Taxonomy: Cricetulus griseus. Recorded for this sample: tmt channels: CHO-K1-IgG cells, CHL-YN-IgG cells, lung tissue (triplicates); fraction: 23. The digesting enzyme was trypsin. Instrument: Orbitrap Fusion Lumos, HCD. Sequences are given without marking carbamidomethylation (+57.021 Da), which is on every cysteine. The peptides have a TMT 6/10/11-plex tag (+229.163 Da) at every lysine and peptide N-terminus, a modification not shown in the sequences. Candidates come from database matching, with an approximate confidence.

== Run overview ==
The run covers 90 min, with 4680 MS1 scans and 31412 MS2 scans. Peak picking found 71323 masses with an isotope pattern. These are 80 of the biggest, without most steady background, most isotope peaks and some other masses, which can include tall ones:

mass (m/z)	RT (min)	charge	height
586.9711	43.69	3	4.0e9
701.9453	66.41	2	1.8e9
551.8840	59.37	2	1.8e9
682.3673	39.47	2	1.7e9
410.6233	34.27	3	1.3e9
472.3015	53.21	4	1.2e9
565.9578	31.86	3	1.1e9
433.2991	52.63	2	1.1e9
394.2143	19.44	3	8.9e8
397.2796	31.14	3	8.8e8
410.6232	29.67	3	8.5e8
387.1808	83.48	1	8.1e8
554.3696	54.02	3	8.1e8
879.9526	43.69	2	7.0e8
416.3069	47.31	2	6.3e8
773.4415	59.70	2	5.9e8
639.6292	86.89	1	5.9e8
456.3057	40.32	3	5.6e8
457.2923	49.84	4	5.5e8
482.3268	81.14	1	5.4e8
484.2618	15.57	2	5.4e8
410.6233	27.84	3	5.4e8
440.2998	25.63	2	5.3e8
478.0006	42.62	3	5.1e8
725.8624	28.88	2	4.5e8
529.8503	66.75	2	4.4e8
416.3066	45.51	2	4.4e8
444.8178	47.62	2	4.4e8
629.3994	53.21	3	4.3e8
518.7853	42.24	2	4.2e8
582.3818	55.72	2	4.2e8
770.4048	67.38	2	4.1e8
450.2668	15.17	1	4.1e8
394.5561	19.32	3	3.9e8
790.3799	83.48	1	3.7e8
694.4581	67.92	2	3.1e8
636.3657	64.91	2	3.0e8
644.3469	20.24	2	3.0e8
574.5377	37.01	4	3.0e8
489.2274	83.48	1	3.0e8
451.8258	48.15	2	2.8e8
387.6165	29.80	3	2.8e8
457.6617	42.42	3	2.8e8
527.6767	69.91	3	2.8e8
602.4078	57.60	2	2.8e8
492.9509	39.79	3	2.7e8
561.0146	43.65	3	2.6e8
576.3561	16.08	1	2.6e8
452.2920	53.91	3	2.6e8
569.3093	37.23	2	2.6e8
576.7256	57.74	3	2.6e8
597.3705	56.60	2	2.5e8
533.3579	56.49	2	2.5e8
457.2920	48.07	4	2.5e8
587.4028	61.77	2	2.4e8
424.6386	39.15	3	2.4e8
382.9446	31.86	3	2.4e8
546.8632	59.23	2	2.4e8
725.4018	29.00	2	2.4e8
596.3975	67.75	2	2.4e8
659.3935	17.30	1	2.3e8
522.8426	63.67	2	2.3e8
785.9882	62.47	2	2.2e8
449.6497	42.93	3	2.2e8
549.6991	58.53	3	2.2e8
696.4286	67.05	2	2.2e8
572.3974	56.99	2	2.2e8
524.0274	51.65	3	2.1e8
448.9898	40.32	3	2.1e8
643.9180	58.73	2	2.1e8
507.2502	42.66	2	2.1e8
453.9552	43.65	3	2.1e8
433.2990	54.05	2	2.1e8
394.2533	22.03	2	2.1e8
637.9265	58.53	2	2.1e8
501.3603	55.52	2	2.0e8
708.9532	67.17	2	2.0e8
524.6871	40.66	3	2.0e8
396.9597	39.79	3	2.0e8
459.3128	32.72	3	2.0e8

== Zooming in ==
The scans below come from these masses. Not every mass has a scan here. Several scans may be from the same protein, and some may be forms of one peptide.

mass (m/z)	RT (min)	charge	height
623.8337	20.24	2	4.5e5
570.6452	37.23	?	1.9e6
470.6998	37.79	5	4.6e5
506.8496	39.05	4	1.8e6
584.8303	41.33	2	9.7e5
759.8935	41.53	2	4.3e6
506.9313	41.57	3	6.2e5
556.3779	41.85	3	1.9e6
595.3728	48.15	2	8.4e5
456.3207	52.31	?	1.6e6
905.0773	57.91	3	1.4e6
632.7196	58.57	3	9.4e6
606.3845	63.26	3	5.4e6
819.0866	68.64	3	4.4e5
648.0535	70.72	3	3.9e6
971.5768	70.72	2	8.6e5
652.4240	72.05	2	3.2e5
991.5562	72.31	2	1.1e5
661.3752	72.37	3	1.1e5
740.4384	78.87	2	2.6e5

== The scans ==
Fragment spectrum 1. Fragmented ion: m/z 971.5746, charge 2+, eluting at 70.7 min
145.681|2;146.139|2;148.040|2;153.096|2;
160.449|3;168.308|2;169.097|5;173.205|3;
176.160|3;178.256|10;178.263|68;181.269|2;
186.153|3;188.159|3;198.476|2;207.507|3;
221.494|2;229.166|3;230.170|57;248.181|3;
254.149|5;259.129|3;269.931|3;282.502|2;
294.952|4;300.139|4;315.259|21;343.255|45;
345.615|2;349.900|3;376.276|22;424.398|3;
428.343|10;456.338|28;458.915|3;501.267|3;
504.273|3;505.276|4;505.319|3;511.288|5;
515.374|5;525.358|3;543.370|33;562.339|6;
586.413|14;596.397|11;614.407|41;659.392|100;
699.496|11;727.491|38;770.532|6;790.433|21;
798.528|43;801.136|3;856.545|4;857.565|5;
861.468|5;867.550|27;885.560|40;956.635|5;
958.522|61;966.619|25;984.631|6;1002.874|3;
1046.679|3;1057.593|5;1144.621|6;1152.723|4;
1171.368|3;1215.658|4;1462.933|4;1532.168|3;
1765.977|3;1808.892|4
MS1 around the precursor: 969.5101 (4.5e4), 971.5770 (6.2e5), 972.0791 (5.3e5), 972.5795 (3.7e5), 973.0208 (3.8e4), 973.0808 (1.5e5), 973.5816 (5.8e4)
Hits: {"LISALASVPAMPGEK": "very strong, 99%"}
Interpreted peaks:
- 169.097: internal-PA
- 230.170: whole tag
- 300.139: internal-PAM
- 315.259: a1
- 343.255: b1
- 376.276: y1
- 428.343: a2
- 456.338: b2
- 505.319: y2
- 515.374: a3
- 525.358: b3-H2O
- 543.370: b3
- 562.339: y3
- 586.413: a4
- 596.397: b4-H2O
- 614.407: b4
- 659.392: y4
- 699.496: a5
- 727.491: b5
- 770.532: a6
- 790.433: y5
- 798.528: b6
- 857.565: a7
- 861.468: y6
- 867.550: b7-H2O
- 885.560: b7
- 956.635: a8
- 958.522: y7
- 966.619: b8-H2O
- 984.631: b8
- 1057.593: y8
- 1144.621: y9
- 1152.723: b10
- 1215.658: y10

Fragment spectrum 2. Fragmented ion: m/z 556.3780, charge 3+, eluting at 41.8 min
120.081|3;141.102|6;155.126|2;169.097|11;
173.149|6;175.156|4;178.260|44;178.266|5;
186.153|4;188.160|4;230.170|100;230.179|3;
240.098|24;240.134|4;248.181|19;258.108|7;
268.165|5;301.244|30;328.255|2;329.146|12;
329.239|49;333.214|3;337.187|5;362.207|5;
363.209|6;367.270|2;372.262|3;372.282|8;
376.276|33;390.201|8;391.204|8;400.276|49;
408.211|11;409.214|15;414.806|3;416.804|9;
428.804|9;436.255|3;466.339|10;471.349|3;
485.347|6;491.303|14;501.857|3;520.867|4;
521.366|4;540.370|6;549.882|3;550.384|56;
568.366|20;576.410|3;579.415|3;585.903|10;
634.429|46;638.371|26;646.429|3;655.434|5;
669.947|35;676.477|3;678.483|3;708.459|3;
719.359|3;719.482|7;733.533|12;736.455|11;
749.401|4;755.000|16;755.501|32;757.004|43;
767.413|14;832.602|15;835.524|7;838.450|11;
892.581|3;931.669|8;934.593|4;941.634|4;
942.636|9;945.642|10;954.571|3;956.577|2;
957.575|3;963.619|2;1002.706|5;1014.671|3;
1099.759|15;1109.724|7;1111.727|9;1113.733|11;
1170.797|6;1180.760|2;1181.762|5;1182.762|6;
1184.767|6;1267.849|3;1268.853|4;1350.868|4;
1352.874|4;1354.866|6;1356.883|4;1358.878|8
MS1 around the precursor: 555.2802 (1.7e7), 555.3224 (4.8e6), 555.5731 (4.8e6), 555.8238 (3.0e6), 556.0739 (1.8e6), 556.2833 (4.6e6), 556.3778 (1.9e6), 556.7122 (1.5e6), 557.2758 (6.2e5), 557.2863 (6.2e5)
Hits: {"VAPAPAVVKK": "very strong, 99%"}
Interpreted peaks:
- 230.170: whole tag
- 240.134: internal-APA
- 268.165: internal-PAV
- 301.244: a1
- 329.239: b1
- 337.187: internal-APAP
- 367.270: y2++
- 372.282: a2
- 376.276: y1
- 400.276: b2
- 416.804: y3++
- 436.255: internal-PAPAV
- 466.339: y4++
- 501.857: y5++
- 540.370: a4
- 550.384: y6++
- 568.366: b4
- 585.903: y7++
- 634.429: y8++
- 646.429: b9++
- 669.947: y9++
- 708.459: a6
- 733.533: y2
- 736.455: b6
- 832.602: y3
- 835.524: b7
- 931.669: y4
- 934.593: b8
- 1002.706: y5
- 1099.759: y6
- 1170.797: y7
- 1267.849: y8
- 1268.853: y8 isotope

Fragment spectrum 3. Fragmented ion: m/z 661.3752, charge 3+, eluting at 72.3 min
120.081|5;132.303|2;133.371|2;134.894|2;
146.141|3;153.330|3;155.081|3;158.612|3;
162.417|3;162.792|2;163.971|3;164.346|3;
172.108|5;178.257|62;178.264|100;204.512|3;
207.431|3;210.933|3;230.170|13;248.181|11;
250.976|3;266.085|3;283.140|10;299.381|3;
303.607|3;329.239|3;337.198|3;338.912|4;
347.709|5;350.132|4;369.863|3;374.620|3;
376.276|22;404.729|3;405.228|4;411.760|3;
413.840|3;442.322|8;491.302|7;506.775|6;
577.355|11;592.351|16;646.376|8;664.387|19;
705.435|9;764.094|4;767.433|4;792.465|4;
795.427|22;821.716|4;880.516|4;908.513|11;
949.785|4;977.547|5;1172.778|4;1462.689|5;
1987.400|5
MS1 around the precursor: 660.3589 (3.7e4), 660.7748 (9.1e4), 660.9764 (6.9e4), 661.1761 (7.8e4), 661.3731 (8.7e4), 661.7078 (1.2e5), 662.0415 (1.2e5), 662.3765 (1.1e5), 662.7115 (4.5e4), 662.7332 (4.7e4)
Hits: {"SFLSMLPGQSLTDK": "very strong, 99%"}
Interpreted peaks:
- 120.081: imm(F)
- 230.170: whole tag
- 283.140: internal-PGQ
- 376.276: y1
- 491.302: y2
- 577.355: b3
- 592.351: y3
- 646.376: b4-H2O
- 664.387: b4
- 705.435: y4
- 767.433: a5
- 792.465: y5
- 795.427: b5
- 880.516: a6
- 908.513: b6
- 977.547: y7

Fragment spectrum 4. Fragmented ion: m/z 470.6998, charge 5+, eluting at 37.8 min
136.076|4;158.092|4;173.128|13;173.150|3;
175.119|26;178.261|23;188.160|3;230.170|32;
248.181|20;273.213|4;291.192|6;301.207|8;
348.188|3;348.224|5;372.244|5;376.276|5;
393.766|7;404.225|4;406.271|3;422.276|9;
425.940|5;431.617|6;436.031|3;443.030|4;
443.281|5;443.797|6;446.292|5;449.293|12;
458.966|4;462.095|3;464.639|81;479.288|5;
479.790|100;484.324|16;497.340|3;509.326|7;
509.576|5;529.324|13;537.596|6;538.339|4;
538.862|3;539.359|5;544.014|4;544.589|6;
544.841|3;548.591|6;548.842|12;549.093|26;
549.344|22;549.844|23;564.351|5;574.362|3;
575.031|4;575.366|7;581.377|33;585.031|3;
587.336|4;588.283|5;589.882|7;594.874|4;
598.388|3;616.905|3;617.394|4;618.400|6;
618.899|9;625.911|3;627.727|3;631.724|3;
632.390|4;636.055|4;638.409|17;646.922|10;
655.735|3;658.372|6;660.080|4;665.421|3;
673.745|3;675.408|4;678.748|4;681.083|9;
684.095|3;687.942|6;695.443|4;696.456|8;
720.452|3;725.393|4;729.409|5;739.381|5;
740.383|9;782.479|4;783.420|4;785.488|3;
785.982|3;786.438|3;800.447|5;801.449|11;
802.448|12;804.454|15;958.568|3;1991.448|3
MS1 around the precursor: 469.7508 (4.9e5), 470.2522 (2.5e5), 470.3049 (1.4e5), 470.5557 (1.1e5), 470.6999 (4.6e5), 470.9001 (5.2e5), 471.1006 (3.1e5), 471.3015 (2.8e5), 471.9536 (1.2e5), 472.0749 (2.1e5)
Hits: {"AAGKGDVPTKRPPVLR": "very strong, 99%"}
Interpreted peaks:
- 158.092: y1-NH3
- 175.119: y1
- 230.170: whole tag
- 273.213: a1
- 291.192: y5++
- 301.207: b1
- 372.244: b2
- 393.766: b4++
- 422.276: b5++
- 431.617: y9+++
- 464.639: y10+++
- 479.790: b6++
- 484.324: y4
- 529.324: b7++
- 538.339: b10+++
- 539.359: y7-NH3++
- 564.351: y5-NH3
- 581.377: y5
- 587.336: internal-GKGD
- 589.882: y8-NH3++
- 638.409: y9-NH3++
- 646.922: y9++
- 660.080: y14+++
- 687.942: y10-NH3++
- 696.456: y10++
- 720.452: y6-NH3
- 782.479: y12++
- 958.568: b6

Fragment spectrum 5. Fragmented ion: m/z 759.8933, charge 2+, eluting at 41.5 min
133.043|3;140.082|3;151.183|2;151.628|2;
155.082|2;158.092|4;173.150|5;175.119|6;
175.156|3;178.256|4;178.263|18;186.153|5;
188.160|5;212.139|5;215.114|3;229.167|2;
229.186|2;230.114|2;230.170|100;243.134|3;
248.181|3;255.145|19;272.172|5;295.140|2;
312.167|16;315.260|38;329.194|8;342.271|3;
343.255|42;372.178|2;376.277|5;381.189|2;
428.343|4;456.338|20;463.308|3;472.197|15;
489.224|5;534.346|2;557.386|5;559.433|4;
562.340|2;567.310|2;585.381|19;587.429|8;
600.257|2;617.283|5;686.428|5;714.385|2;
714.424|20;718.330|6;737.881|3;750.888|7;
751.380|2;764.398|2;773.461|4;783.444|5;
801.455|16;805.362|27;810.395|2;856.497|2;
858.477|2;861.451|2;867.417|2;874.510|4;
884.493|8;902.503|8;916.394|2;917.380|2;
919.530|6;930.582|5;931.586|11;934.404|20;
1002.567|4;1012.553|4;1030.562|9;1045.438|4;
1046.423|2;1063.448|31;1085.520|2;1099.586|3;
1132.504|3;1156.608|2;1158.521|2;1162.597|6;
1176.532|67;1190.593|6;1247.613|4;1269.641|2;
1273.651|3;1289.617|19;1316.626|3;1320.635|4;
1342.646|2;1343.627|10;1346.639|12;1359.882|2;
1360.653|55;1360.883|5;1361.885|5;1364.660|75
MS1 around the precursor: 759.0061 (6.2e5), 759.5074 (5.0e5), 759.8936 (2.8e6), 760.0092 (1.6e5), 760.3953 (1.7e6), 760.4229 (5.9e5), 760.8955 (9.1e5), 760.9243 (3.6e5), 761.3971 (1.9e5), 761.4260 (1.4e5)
Hits: {"IIEESTQCGPR": "very strong, 99%"}
Interpreted peaks:
- 133.043: imm(C(cam))
- 155.082: internal-GP
- 158.092: y1-NH3
- 175.119: y1
- 230.114: internal-TQ
- 230.170: whole tag
- 243.134: internal-IE
- 255.145: y2-NH3
- 272.172: y2
- 312.167: y3-NH3
- 315.260: a1
- 329.194: y3
- 343.255: b1
- 372.178: internal-IEE
- 428.343: a2
- 456.338: b2
- 472.197: y4-NH3
- 489.224: y4
- 557.386: a3
- 585.381: b3
- 600.257: y5-NH3
- 617.283: y5
- 686.428: a4
- 714.424: b4
- 718.330: y6
- 750.888: precursor-H2O++
- 751.380: precursor-NH3++
- 773.461: a5
- 783.444: b5-H2O
- 801.455: b5
- 805.362: y7
- 874.510: a6
- 884.493: b6-H2O
- 902.503: b6
- 916.394: y8-H2O
- 917.380: y8-NH3
- 934.404: y8
- 1002.567: a7
- 1012.553: b7-H2O
- 1030.562: b7
- 1045.438: y9-H2O
- 1046.423: y9-NH3
- 1063.448: y9
- 1158.521: y10-H2O
- 1162.597: a8
- 1176.532: y10
- 1190.593: b8
- 1247.613: b9

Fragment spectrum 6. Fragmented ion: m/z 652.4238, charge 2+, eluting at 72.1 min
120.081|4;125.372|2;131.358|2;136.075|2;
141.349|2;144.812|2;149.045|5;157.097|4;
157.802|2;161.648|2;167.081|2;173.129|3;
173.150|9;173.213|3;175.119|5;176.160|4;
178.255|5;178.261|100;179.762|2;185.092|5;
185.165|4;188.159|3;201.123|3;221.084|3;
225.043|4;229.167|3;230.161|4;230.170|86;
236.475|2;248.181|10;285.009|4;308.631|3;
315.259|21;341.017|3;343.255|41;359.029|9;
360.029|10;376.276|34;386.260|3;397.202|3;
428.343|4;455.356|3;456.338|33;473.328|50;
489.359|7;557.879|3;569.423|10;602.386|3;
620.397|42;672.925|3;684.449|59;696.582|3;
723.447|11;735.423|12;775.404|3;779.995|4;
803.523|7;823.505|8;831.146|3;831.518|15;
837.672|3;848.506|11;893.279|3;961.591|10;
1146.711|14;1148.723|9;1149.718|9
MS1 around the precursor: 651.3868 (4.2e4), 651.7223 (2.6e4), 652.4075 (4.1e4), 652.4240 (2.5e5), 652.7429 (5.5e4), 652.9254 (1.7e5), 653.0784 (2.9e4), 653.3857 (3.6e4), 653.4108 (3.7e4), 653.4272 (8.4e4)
Hits: {"LLLDFPK": "very strong, 99%"}
Interpreted peaks:
- 120.081: imm(F)
- 230.170: whole tag
- 315.259: a1
- 343.255: b1
- 376.276: y1
- 428.343: a2
- 456.338: b2
- 473.328: y2
- 569.423: b3
- 602.386: y3-H2O
- 620.397: y3
- 684.449: b4
- 735.423: y4
- 803.523: a5
- 831.518: b5
- 848.506: y5
- 961.591: y6

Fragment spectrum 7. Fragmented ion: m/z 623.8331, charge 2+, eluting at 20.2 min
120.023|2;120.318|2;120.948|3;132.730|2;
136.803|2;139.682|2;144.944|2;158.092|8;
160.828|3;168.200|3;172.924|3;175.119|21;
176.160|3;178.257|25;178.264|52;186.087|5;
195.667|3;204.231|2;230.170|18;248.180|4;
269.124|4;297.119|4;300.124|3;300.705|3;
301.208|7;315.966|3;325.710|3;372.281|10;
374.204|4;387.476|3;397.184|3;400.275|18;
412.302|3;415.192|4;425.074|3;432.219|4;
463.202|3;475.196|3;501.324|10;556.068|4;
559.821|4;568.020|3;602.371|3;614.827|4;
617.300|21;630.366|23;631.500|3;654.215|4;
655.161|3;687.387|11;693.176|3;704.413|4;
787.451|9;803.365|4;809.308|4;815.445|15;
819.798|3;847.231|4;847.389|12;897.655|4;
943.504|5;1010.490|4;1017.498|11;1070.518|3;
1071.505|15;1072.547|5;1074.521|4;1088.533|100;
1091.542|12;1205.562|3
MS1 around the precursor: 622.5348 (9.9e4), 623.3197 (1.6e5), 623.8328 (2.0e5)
Hits: no peptide assigned

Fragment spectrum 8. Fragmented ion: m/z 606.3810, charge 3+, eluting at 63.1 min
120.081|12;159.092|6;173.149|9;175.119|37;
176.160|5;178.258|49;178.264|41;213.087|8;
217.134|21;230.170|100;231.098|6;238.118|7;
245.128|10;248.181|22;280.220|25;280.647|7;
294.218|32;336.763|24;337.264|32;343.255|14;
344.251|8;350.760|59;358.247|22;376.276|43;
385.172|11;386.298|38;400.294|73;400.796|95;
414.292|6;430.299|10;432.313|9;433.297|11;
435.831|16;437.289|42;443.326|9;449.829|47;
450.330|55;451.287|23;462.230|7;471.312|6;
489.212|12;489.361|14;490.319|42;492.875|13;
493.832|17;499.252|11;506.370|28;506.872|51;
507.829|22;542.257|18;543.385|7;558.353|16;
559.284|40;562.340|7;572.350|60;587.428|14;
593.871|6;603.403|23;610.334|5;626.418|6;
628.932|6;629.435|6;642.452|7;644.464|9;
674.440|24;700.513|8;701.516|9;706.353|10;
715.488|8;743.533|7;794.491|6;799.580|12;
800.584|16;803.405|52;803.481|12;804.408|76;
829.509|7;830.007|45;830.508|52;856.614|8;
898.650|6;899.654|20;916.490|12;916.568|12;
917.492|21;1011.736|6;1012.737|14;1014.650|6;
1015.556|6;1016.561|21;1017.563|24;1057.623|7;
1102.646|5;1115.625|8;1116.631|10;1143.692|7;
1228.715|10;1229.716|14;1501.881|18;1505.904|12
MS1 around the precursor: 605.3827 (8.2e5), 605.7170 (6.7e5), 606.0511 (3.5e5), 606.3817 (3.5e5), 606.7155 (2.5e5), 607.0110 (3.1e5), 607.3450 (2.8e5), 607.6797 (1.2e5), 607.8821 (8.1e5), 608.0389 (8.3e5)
Hits: {"KQWLEALGGK": "very strong, 99%"}
Interpreted peaks:
- 159.092: imm(W)
- 230.170: whole tag
- 294.218: b1++
- 358.247: b2++
- 376.276: y1
- 433.297: y2
- 451.287: b3++
- 490.319: y3
- 507.829: b4++
- 572.350: b5++
- 587.428: b1
- 603.403: y4
- 674.440: y5
- 715.488: b2
- 803.481: y6
- 916.568: y7
- 1014.650: b4
- 1102.646: y8
- 1143.692: b5
Apparently also in the isolation window: KLVVLPFPGTER [z=3] - y1 175.119, y4 462.230, y5 559.284, b2 700.513, y6 706.353, b3 799.580, y7 803.405, b4 898.650, y8 916.490, b5 1011.736, y9 1015.556

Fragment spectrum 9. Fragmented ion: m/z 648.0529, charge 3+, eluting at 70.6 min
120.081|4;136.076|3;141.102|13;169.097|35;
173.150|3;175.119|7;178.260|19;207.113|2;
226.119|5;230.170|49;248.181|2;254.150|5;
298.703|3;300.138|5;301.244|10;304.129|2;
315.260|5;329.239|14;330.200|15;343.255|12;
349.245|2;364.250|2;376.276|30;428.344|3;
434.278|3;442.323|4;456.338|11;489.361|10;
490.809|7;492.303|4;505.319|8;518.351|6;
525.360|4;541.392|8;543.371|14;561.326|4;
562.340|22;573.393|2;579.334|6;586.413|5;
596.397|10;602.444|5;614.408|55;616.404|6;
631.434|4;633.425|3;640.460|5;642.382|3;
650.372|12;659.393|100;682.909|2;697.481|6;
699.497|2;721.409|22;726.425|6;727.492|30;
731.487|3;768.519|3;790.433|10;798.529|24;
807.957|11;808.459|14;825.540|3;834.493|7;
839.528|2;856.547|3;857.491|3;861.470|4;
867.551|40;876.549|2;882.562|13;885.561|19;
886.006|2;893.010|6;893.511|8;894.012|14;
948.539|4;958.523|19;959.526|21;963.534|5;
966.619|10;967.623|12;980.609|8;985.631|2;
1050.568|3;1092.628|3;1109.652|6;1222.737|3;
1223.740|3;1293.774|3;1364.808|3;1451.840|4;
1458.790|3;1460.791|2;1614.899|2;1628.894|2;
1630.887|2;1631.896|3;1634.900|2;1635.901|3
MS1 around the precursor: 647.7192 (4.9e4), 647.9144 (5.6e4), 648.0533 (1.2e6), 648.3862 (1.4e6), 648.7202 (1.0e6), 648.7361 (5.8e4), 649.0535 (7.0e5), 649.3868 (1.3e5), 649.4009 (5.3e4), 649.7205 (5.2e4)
Same neutral mass as scan 1, at another charge and at about the same time. Shared peaks include that scan's b7, y1, y2, y3, y4, y5, y6 and y7.
Hits: {"LISALASVPAMPGEK": "very strong, 99%"}
Interpreted peaks:
- 141.102: internal-PA-CO
- 169.097: internal-PA
- 230.170: whole tag
- 300.138: internal-PAM
- 315.260: a1
- 330.200: y4++
- 343.255: b1
- 376.276: y1
- 428.344: a2
- 456.338: b2
- 505.319: y2
- 525.360: b3-H2O
- 543.371: b3
- 562.340: y3
- 586.413: a4
- 596.397: b4-H2O
- 614.408: b4
- 642.382: precursor-NH3+++
- 659.393: y4
- 699.497: a5
- 727.492: b5
- 790.433: y5
- 798.529: b6
- 861.470: y6
- 867.551: b7-H2O
- 885.561: b7
- 958.523: y7
- 959.526: y7 isotope
- 966.619: b8-H2O
- 967.623: b8-H2O isotope
Apparently also in the isolation window: VYSAALESFLTKR [z=3] - y1 175.119, b2 492.303, b3 579.334, y3 633.425, b4 650.372, b5 721.409, b6 834.493, b7 963.534, y6 980.609, b8 1050.568, y7 1109.652, y8 1222.737, y9 1293.774, y10 1364.808, y11 1451.840, y12 1614.899

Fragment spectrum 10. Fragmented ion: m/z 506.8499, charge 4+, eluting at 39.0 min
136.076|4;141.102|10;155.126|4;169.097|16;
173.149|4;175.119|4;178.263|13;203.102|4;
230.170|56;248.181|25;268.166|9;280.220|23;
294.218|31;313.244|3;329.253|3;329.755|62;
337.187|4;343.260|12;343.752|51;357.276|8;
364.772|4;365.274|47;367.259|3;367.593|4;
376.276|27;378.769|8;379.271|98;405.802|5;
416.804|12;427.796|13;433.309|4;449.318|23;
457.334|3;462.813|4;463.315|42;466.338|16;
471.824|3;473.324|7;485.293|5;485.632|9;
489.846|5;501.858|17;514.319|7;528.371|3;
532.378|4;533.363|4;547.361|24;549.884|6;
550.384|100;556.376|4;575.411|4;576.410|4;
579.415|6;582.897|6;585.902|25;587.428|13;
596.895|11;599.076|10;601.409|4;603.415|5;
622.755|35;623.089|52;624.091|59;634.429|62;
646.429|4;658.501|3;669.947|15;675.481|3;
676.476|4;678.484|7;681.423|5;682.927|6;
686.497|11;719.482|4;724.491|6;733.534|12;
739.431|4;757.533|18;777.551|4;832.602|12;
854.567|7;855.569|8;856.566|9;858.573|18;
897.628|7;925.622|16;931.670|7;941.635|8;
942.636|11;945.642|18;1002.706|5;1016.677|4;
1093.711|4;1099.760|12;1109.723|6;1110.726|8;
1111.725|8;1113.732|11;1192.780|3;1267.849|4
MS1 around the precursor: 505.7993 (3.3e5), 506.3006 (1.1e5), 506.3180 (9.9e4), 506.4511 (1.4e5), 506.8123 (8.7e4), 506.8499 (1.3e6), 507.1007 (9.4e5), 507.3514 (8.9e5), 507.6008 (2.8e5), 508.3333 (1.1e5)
Relative to scan 2, this peptide measures about 357.26 Da heavier. The peaks in common include scan 2's y5, y5++, y6, y6++, y7++, y8, y8++ and y9++. Moved by the same mass: scan 2's b1 to 686.497 (b2 here), b2 to 757.533 (b3 here), b4 to 925.622 (b5 here), b6 to 1093.711 (b7 here), b7 to 1192.780 (b8 here).
Hits: {"KVAPAPAVVKK": "very strong, 99%"}
Interpreted peaks:
- 141.102: internal-AP-CO
- 169.097: internal-AP
- 230.170: whole tag
- 268.166: internal-VAP
- 294.218: b1++
- 337.187: internal-APAP
- 343.752: b2++
- 367.259: y6+++
- 367.593: y6+++ isotope
- 376.276: y1
- 379.271: b3++
- 416.804: y3++
- 427.796: b4++
- 457.334: internal-VK
- 463.315: b5++
- 466.338: y4++
- 501.858: y5++
- 547.361: b7++
- 550.384: y6++
- 585.902: y7++
- 587.428: b1
- 596.895: b8++
- 634.429: y8++
- 646.429: b9++
- 658.501: a2
- 669.947: y9++
- 686.497: b2
- 719.482: y10++
- 724.491: internal-PAVVK
- 733.534: y2
- 757.533: b3
- 832.602: y3
- 897.628: a5
- 925.622: b5
- 931.670: y4
- 1002.706: y5
- 1093.711: b7
- 1099.760: y6
- 1192.780: b8
- 1267.849: y8

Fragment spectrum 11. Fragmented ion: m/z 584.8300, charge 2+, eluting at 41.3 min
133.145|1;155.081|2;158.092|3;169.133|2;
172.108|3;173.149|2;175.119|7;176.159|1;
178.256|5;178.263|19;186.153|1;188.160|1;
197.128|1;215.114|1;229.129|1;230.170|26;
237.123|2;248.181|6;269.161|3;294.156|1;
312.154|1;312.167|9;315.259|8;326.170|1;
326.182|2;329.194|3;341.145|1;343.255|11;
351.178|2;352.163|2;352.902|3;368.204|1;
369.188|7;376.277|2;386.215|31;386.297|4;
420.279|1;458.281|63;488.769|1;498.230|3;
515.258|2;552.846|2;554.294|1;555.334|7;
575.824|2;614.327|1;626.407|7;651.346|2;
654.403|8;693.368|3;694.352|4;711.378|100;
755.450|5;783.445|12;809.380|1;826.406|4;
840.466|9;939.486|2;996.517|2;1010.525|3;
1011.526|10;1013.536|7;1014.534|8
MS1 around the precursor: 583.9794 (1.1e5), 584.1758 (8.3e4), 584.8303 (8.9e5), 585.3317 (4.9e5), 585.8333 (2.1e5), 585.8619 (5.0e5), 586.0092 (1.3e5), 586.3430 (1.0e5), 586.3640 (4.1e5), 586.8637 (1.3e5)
Hits: {"LDPVEGPGR": "very strong, 99%"}
Interpreted peaks:
- 155.081: internal-GP
- 158.092: y1-NH3
- 169.133: internal-PV-CO
- 175.119: y1
- 197.128: internal-PV
- 215.114: y2-NH3
- 230.170: whole tag
- 312.154: internal-DPV
- 312.167: y3-NH3
- 315.259: a1
- 326.170: internal-PVE
- 329.194: y3
- 341.145: internal-EGPG
- 343.255: b1
- 368.204: y4-H2O
- 369.188: y4-NH3
- 386.215: y4
- 458.281: b2
- 498.230: y5-NH3
- 515.258: y5
- 555.334: b3
- 575.824: precursor-H2O++
- 614.327: y6
- 626.407: a4
- 654.403: b4
- 693.368: y7-H2O
- 694.352: y7-NH3
- 711.378: y7
- 755.450: a5
- 783.445: b5
- 809.380: y8-NH3
- 826.406: y8
- 840.466: b6

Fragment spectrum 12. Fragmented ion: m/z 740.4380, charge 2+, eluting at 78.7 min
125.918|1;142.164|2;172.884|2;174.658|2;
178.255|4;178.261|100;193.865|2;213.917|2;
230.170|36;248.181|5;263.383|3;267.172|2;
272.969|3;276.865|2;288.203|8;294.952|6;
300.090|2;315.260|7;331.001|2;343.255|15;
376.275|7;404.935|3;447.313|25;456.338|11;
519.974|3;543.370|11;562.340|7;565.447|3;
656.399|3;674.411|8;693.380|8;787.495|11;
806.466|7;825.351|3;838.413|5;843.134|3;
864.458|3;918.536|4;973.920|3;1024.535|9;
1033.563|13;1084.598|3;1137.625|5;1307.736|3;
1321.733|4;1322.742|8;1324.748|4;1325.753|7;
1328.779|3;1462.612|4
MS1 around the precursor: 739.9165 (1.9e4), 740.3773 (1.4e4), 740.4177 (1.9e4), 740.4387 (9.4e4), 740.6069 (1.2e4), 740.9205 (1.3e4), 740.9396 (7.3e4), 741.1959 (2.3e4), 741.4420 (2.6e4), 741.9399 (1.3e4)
Hits: {"LLSMLMDAK": "very strong, 99%"}
Interpreted peaks:
- 230.170: whole tag
- 315.260: a1
- 343.255: b1
- 376.275: y1
- 447.313: y2
- 456.338: b2
- 543.370: b3
- 562.340: y3
- 656.399: b4-H2O
- 674.411: b4
- 693.380: y4
- 787.495: b5
- 806.466: y5
- 918.536: b6
- 1024.535: y7
- 1033.563: b7
- 1137.625: y8

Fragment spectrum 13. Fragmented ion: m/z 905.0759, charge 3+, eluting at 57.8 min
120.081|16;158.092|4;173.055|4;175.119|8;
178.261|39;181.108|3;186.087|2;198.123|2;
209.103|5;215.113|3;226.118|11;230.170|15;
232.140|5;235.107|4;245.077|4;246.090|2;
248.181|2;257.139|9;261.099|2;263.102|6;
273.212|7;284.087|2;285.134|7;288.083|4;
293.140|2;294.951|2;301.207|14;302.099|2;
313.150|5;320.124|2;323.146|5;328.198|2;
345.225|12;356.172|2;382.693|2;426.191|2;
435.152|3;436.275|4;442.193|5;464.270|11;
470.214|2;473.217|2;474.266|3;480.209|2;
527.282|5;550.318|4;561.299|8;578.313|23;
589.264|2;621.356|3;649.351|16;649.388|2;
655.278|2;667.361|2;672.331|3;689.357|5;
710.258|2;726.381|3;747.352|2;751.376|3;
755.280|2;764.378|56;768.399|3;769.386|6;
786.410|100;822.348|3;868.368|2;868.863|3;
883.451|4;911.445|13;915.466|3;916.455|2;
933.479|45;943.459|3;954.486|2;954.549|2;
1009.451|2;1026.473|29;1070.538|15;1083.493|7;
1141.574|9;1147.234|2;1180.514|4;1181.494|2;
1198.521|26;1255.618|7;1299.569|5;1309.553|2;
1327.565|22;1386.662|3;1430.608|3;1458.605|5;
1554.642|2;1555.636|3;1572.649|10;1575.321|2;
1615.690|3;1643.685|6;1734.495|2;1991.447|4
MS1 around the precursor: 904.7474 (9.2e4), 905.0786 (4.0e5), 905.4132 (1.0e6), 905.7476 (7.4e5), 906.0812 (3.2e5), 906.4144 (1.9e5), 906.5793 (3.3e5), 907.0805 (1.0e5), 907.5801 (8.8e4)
Hits: {"AYNADFDGDEMNAHFPQSELGR": "very strong, 99%"}
Interpreted peaks:
- 120.081: imm(F)
- 158.092: y1-NH3
- 173.055: internal-DG
- 175.119: y1
- 181.108: internal-AH-CO
- 186.087: internal-NA
- 198.123: internal-PQ-CO
- 209.103: internal-AH
- 215.113: y2-NH3
- 226.118: internal-PQ
- 230.170: whole tag
- 232.140: y2
- 235.107: internal-DF-CO
- 245.077: internal-DE
- 246.090: internal-MN
- 257.139: internal-HF-CO
- 263.102: internal-DF
- 273.212: a1
- 284.087: internal-GDE-H2O
- 285.134: internal-HF
- 288.083: internal-DGD
- 301.207: b1
- 302.099: internal-GDE
- 313.150: internal-PQS
- 320.124: internal-FDG
- 323.146: internal-NAH
- 328.198: y3-NH3
- 345.225: y3
- 356.172: internal-AHF
- 435.152: internal-DFDG
- 436.275: a2
- 442.193: internal-PQSE
- 464.270: b2
- 470.214: internal-NAHF
- 474.266: y4
- 550.318: a3
- 561.299: y5
- 578.313: b3
- 621.356: a4
- 649.351: b4
- 672.331: y6-NH3
- 689.357: y6
- 747.352: b5-NH3
- 764.378: b5
- 768.399: y7-H2O
- 769.386: y7-NH3
- 786.410: y7
- 883.451: a6
- 911.445: b6
- 915.466: y8-H2O
- 916.455: y8-NH3
- 933.479: y8
- 1009.451: b7-NH3
- 1026.473: b7
- 1070.538: y9
- 1083.493: b8
- 1141.574: y10
- 1180.514: b9-H2O
- 1181.494: b9-NH3
- 1198.521: b9
- 1255.618: y11
- 1299.569: a10
- 1309.553: b10-H2O
- 1327.565: b10
- 1386.662: y12
- 1430.608: a11
- 1458.605: b11
- 1554.642: b12-H2O
- 1555.636: b12-H2O isotope
- 1572.649: b12
- 1615.690: a13
- 1643.685: b13

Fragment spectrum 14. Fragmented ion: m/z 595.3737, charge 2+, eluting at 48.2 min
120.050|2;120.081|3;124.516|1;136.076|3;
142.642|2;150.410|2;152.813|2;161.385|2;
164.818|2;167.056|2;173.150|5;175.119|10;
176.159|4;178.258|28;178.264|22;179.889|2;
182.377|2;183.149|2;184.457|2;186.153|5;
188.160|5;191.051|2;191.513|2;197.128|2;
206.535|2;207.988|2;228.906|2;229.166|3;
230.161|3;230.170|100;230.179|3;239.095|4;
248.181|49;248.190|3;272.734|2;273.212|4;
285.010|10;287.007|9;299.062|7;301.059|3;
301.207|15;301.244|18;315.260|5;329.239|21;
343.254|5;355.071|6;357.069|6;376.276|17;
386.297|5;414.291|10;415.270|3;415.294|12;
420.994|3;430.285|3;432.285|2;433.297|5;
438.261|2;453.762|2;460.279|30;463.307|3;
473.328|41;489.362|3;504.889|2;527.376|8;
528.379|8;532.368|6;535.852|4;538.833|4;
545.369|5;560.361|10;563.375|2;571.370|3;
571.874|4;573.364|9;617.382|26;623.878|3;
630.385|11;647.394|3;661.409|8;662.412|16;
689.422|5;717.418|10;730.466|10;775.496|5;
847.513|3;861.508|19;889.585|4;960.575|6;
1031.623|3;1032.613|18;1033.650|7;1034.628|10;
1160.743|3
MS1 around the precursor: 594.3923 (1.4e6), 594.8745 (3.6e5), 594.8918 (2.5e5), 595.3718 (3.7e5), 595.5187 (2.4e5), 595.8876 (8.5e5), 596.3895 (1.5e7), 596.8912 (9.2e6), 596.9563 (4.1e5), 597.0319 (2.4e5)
Hits: {"VMIGSPK": "very strong, 99%"}
Interpreted peaks:
- 230.170: whole tag
- 301.244: a1
- 329.239: b1
- 376.276: y1
- 432.285: a2
- 460.279: b2
- 473.328: y2
- 545.369: a3
- 560.361: y3
- 573.364: b3
- 617.382: y4
- 630.385: b4
- 689.422: a5
- 717.418: b5
- 730.466: y5
- 861.508: y6

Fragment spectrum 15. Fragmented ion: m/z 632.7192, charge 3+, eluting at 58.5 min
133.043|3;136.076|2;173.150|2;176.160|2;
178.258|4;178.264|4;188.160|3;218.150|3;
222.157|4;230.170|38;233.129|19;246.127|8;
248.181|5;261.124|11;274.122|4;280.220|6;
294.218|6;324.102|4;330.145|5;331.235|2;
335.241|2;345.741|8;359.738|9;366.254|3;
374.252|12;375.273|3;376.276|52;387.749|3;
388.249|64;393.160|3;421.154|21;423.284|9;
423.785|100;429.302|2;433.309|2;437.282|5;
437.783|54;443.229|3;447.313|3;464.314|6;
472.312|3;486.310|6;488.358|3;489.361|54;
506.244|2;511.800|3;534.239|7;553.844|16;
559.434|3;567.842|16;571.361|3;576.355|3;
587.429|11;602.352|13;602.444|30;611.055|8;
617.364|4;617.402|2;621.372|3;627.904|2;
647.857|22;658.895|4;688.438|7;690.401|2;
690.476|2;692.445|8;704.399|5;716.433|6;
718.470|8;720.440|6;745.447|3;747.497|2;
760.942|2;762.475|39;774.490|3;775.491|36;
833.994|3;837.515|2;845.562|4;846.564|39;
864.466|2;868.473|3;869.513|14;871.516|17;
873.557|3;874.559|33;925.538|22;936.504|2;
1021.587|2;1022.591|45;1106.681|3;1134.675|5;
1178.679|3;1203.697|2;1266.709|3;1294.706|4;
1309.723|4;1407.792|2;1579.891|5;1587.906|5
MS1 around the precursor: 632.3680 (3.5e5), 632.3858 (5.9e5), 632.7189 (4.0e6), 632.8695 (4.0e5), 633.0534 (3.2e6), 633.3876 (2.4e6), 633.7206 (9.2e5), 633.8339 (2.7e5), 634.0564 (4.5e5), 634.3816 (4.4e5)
Hits: {"KMGVPYCIIK": "very strong, 99%"}
Interpreted peaks:
- 133.043: imm(C(cam))
- 136.076: imm(Y)
- 230.170: whole tag
- 233.129: internal-PY-CO
- 246.127: internal-CI-CO
- 261.124: internal-PY
- 274.122: internal-CI
- 294.218: b1++
- 324.102: internal-YC
- 359.738: b2++
- 376.276: y1
- 388.249: b3++
- 421.154: internal-PYC
- 437.783: b4++
- 486.310: b5++
- 489.361: y2
- 511.800: y6++
- 534.239: internal-PYCI
- 559.434: a1
- 567.842: b6++
- 587.429: b1
- 602.444: y3
- 647.857: b7++
- 690.476: a2
- 704.399: b8++
- 718.470: b2
- 745.447: y4-NH3
- 747.497: a3
- 760.942: b9++
- 762.475: y4
- 775.491: b3
- 846.564: a4
- 874.559: b4
- 925.538: y5
- 1022.591: y6
- 1106.681: a6
- 1134.675: b6
- 1178.679: y8
- 1266.709: a7
- 1294.706: b7
- 1309.723: y9
- 1407.792: b8

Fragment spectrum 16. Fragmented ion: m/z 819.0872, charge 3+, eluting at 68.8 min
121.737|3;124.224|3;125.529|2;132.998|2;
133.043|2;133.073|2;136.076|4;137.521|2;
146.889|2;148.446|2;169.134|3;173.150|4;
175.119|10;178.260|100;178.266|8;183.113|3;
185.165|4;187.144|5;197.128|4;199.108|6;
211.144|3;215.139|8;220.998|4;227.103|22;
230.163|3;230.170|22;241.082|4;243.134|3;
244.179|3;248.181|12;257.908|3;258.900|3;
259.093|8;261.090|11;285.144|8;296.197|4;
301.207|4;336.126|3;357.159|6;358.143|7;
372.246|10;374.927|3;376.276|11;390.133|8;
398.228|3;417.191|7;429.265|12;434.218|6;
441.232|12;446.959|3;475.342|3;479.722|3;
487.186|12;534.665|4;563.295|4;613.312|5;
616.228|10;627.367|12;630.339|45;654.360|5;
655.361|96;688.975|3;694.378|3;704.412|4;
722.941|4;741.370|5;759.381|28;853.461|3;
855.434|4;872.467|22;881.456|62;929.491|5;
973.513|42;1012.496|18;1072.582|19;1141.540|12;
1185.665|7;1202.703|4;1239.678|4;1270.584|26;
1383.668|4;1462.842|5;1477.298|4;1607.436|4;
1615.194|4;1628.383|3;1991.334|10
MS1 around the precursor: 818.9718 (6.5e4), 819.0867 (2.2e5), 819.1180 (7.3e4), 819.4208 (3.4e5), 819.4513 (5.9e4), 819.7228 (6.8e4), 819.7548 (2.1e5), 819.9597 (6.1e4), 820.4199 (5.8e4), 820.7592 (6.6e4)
Hits: {"AAGPEPEMEELVTIEPVCVR": "very strong, 99%"}
Interpreted peaks:
- 133.043: imm(C(cam))
- 169.134: internal-PV-CO
- 175.119: y1
- 187.144: internal-TI-CO
- 197.128: internal-PV
- 199.108: internal-PE-CO
- 215.139: internal-TI
- 227.103: internal-PE
- 230.170: whole tag
- 241.082: internal-EE-H2O
- 243.134: internal-EL
- 259.093: internal-EE
- 261.090: internal-EM
- 301.207: b1
- 357.159: internal-PVC
- 358.143: internal-PEM
- 372.246: b2
- 390.133: internal-EME
- 417.191: y3-NH3
- 429.265: b3
- 434.218: y3
- 441.232: internal-TIEP
- 487.186: internal-EPEM
- 613.312: y5-NH3
- 616.228: internal-PEMEE
- 627.367: a5
- 630.339: y5
- 655.361: b5
- 741.370: y6-H2O
- 759.381: y6
- 853.461: a7
- 855.434: y7-NH3
- 872.467: y7
- 881.456: b7
- 973.513: y8
- 1012.496: b8
- 1072.582: y9
- 1141.540: b9
- 1185.665: y10
- 1270.584: b10
- 1383.668: b11

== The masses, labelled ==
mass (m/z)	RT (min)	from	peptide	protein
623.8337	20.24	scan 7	unlabelled	-
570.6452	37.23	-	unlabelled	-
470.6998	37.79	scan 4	AAGKGDVPTKRPPVLR	60S ribosomal protein L7a (A0A8C2LK85)
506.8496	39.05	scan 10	KVAPAPAVVKK	60S ribosomal protein L7a (A0A8C2LK85)
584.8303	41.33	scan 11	LDPVEGPGR	Tns3
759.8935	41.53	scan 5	IIEESTQCGPR	Polr1a
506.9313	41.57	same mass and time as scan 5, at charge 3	IIEESTQCGPR	Polr1a
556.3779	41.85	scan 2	VAPAPAVVKK	60S ribosomal protein L7a (A0A8C2LK85)
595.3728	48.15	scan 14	VMIGSPK	Tns3
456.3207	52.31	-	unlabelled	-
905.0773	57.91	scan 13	AYNADFDGDEMNAHFPQSELGR	Polr1a
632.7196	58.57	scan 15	KMGVPYCIIK	60S ribosomal protein L7a (A0A8C2LK85)
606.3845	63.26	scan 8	KQWLEALGGK	Arhgap10
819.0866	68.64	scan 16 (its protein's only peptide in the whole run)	AAGPEPEMEELVTIEPVCVR	DDHD domain containing 1 (A0A8C2LVV3) (rests on one peptide)
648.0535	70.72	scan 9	LISALASVPAMPGEK	N-acyl-aliphatic-L-amino acid amidohydrolase (A0A9J7FXR7)
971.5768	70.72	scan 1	LISALASVPAMPGEK	N-acyl-aliphatic-L-amino acid amidohydrolase (A0A9J7FXR7)
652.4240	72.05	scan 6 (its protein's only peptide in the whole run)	LLLDFPK	Nr3c1 (rests on one peptide)
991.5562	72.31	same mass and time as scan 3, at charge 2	SFLSMLPGQSLTDK	Polr1a
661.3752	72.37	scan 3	SFLSMLPGQSLTDK	Polr1a
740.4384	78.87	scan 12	LLSMLMDAK	Arhgap10

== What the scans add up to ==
- Scans 2, 4, 10 and 15: 4 peptides of 60S ribosomal protein L7a (LOC100763972, A0A8C2LK85). These scans cover residues 15-25, 126-141 and 180-189 of its 270 residues.
- Scans 3, 5 and 13: 3 peptides of DNA-directed RNA polymerase subunit (Polr1a, A0A9J7GIK1). These scans cover residues 380-393, 591-612 and 822-832 of its 1718 residues.
- Scans 8 and 12: 2 peptides of Rho GTPase-activating protein 10 (Arhgap10, A0A8C2M883). These scans cover residues 361-370 and 429-437 of its 786 residues.
- Scans 11 and 14: 2 peptides of Tensin-3 isoform X1 (Tns3, A0A9J7HF90). These scans cover residues 842-850 and 1570-1576 of its 1578 residues.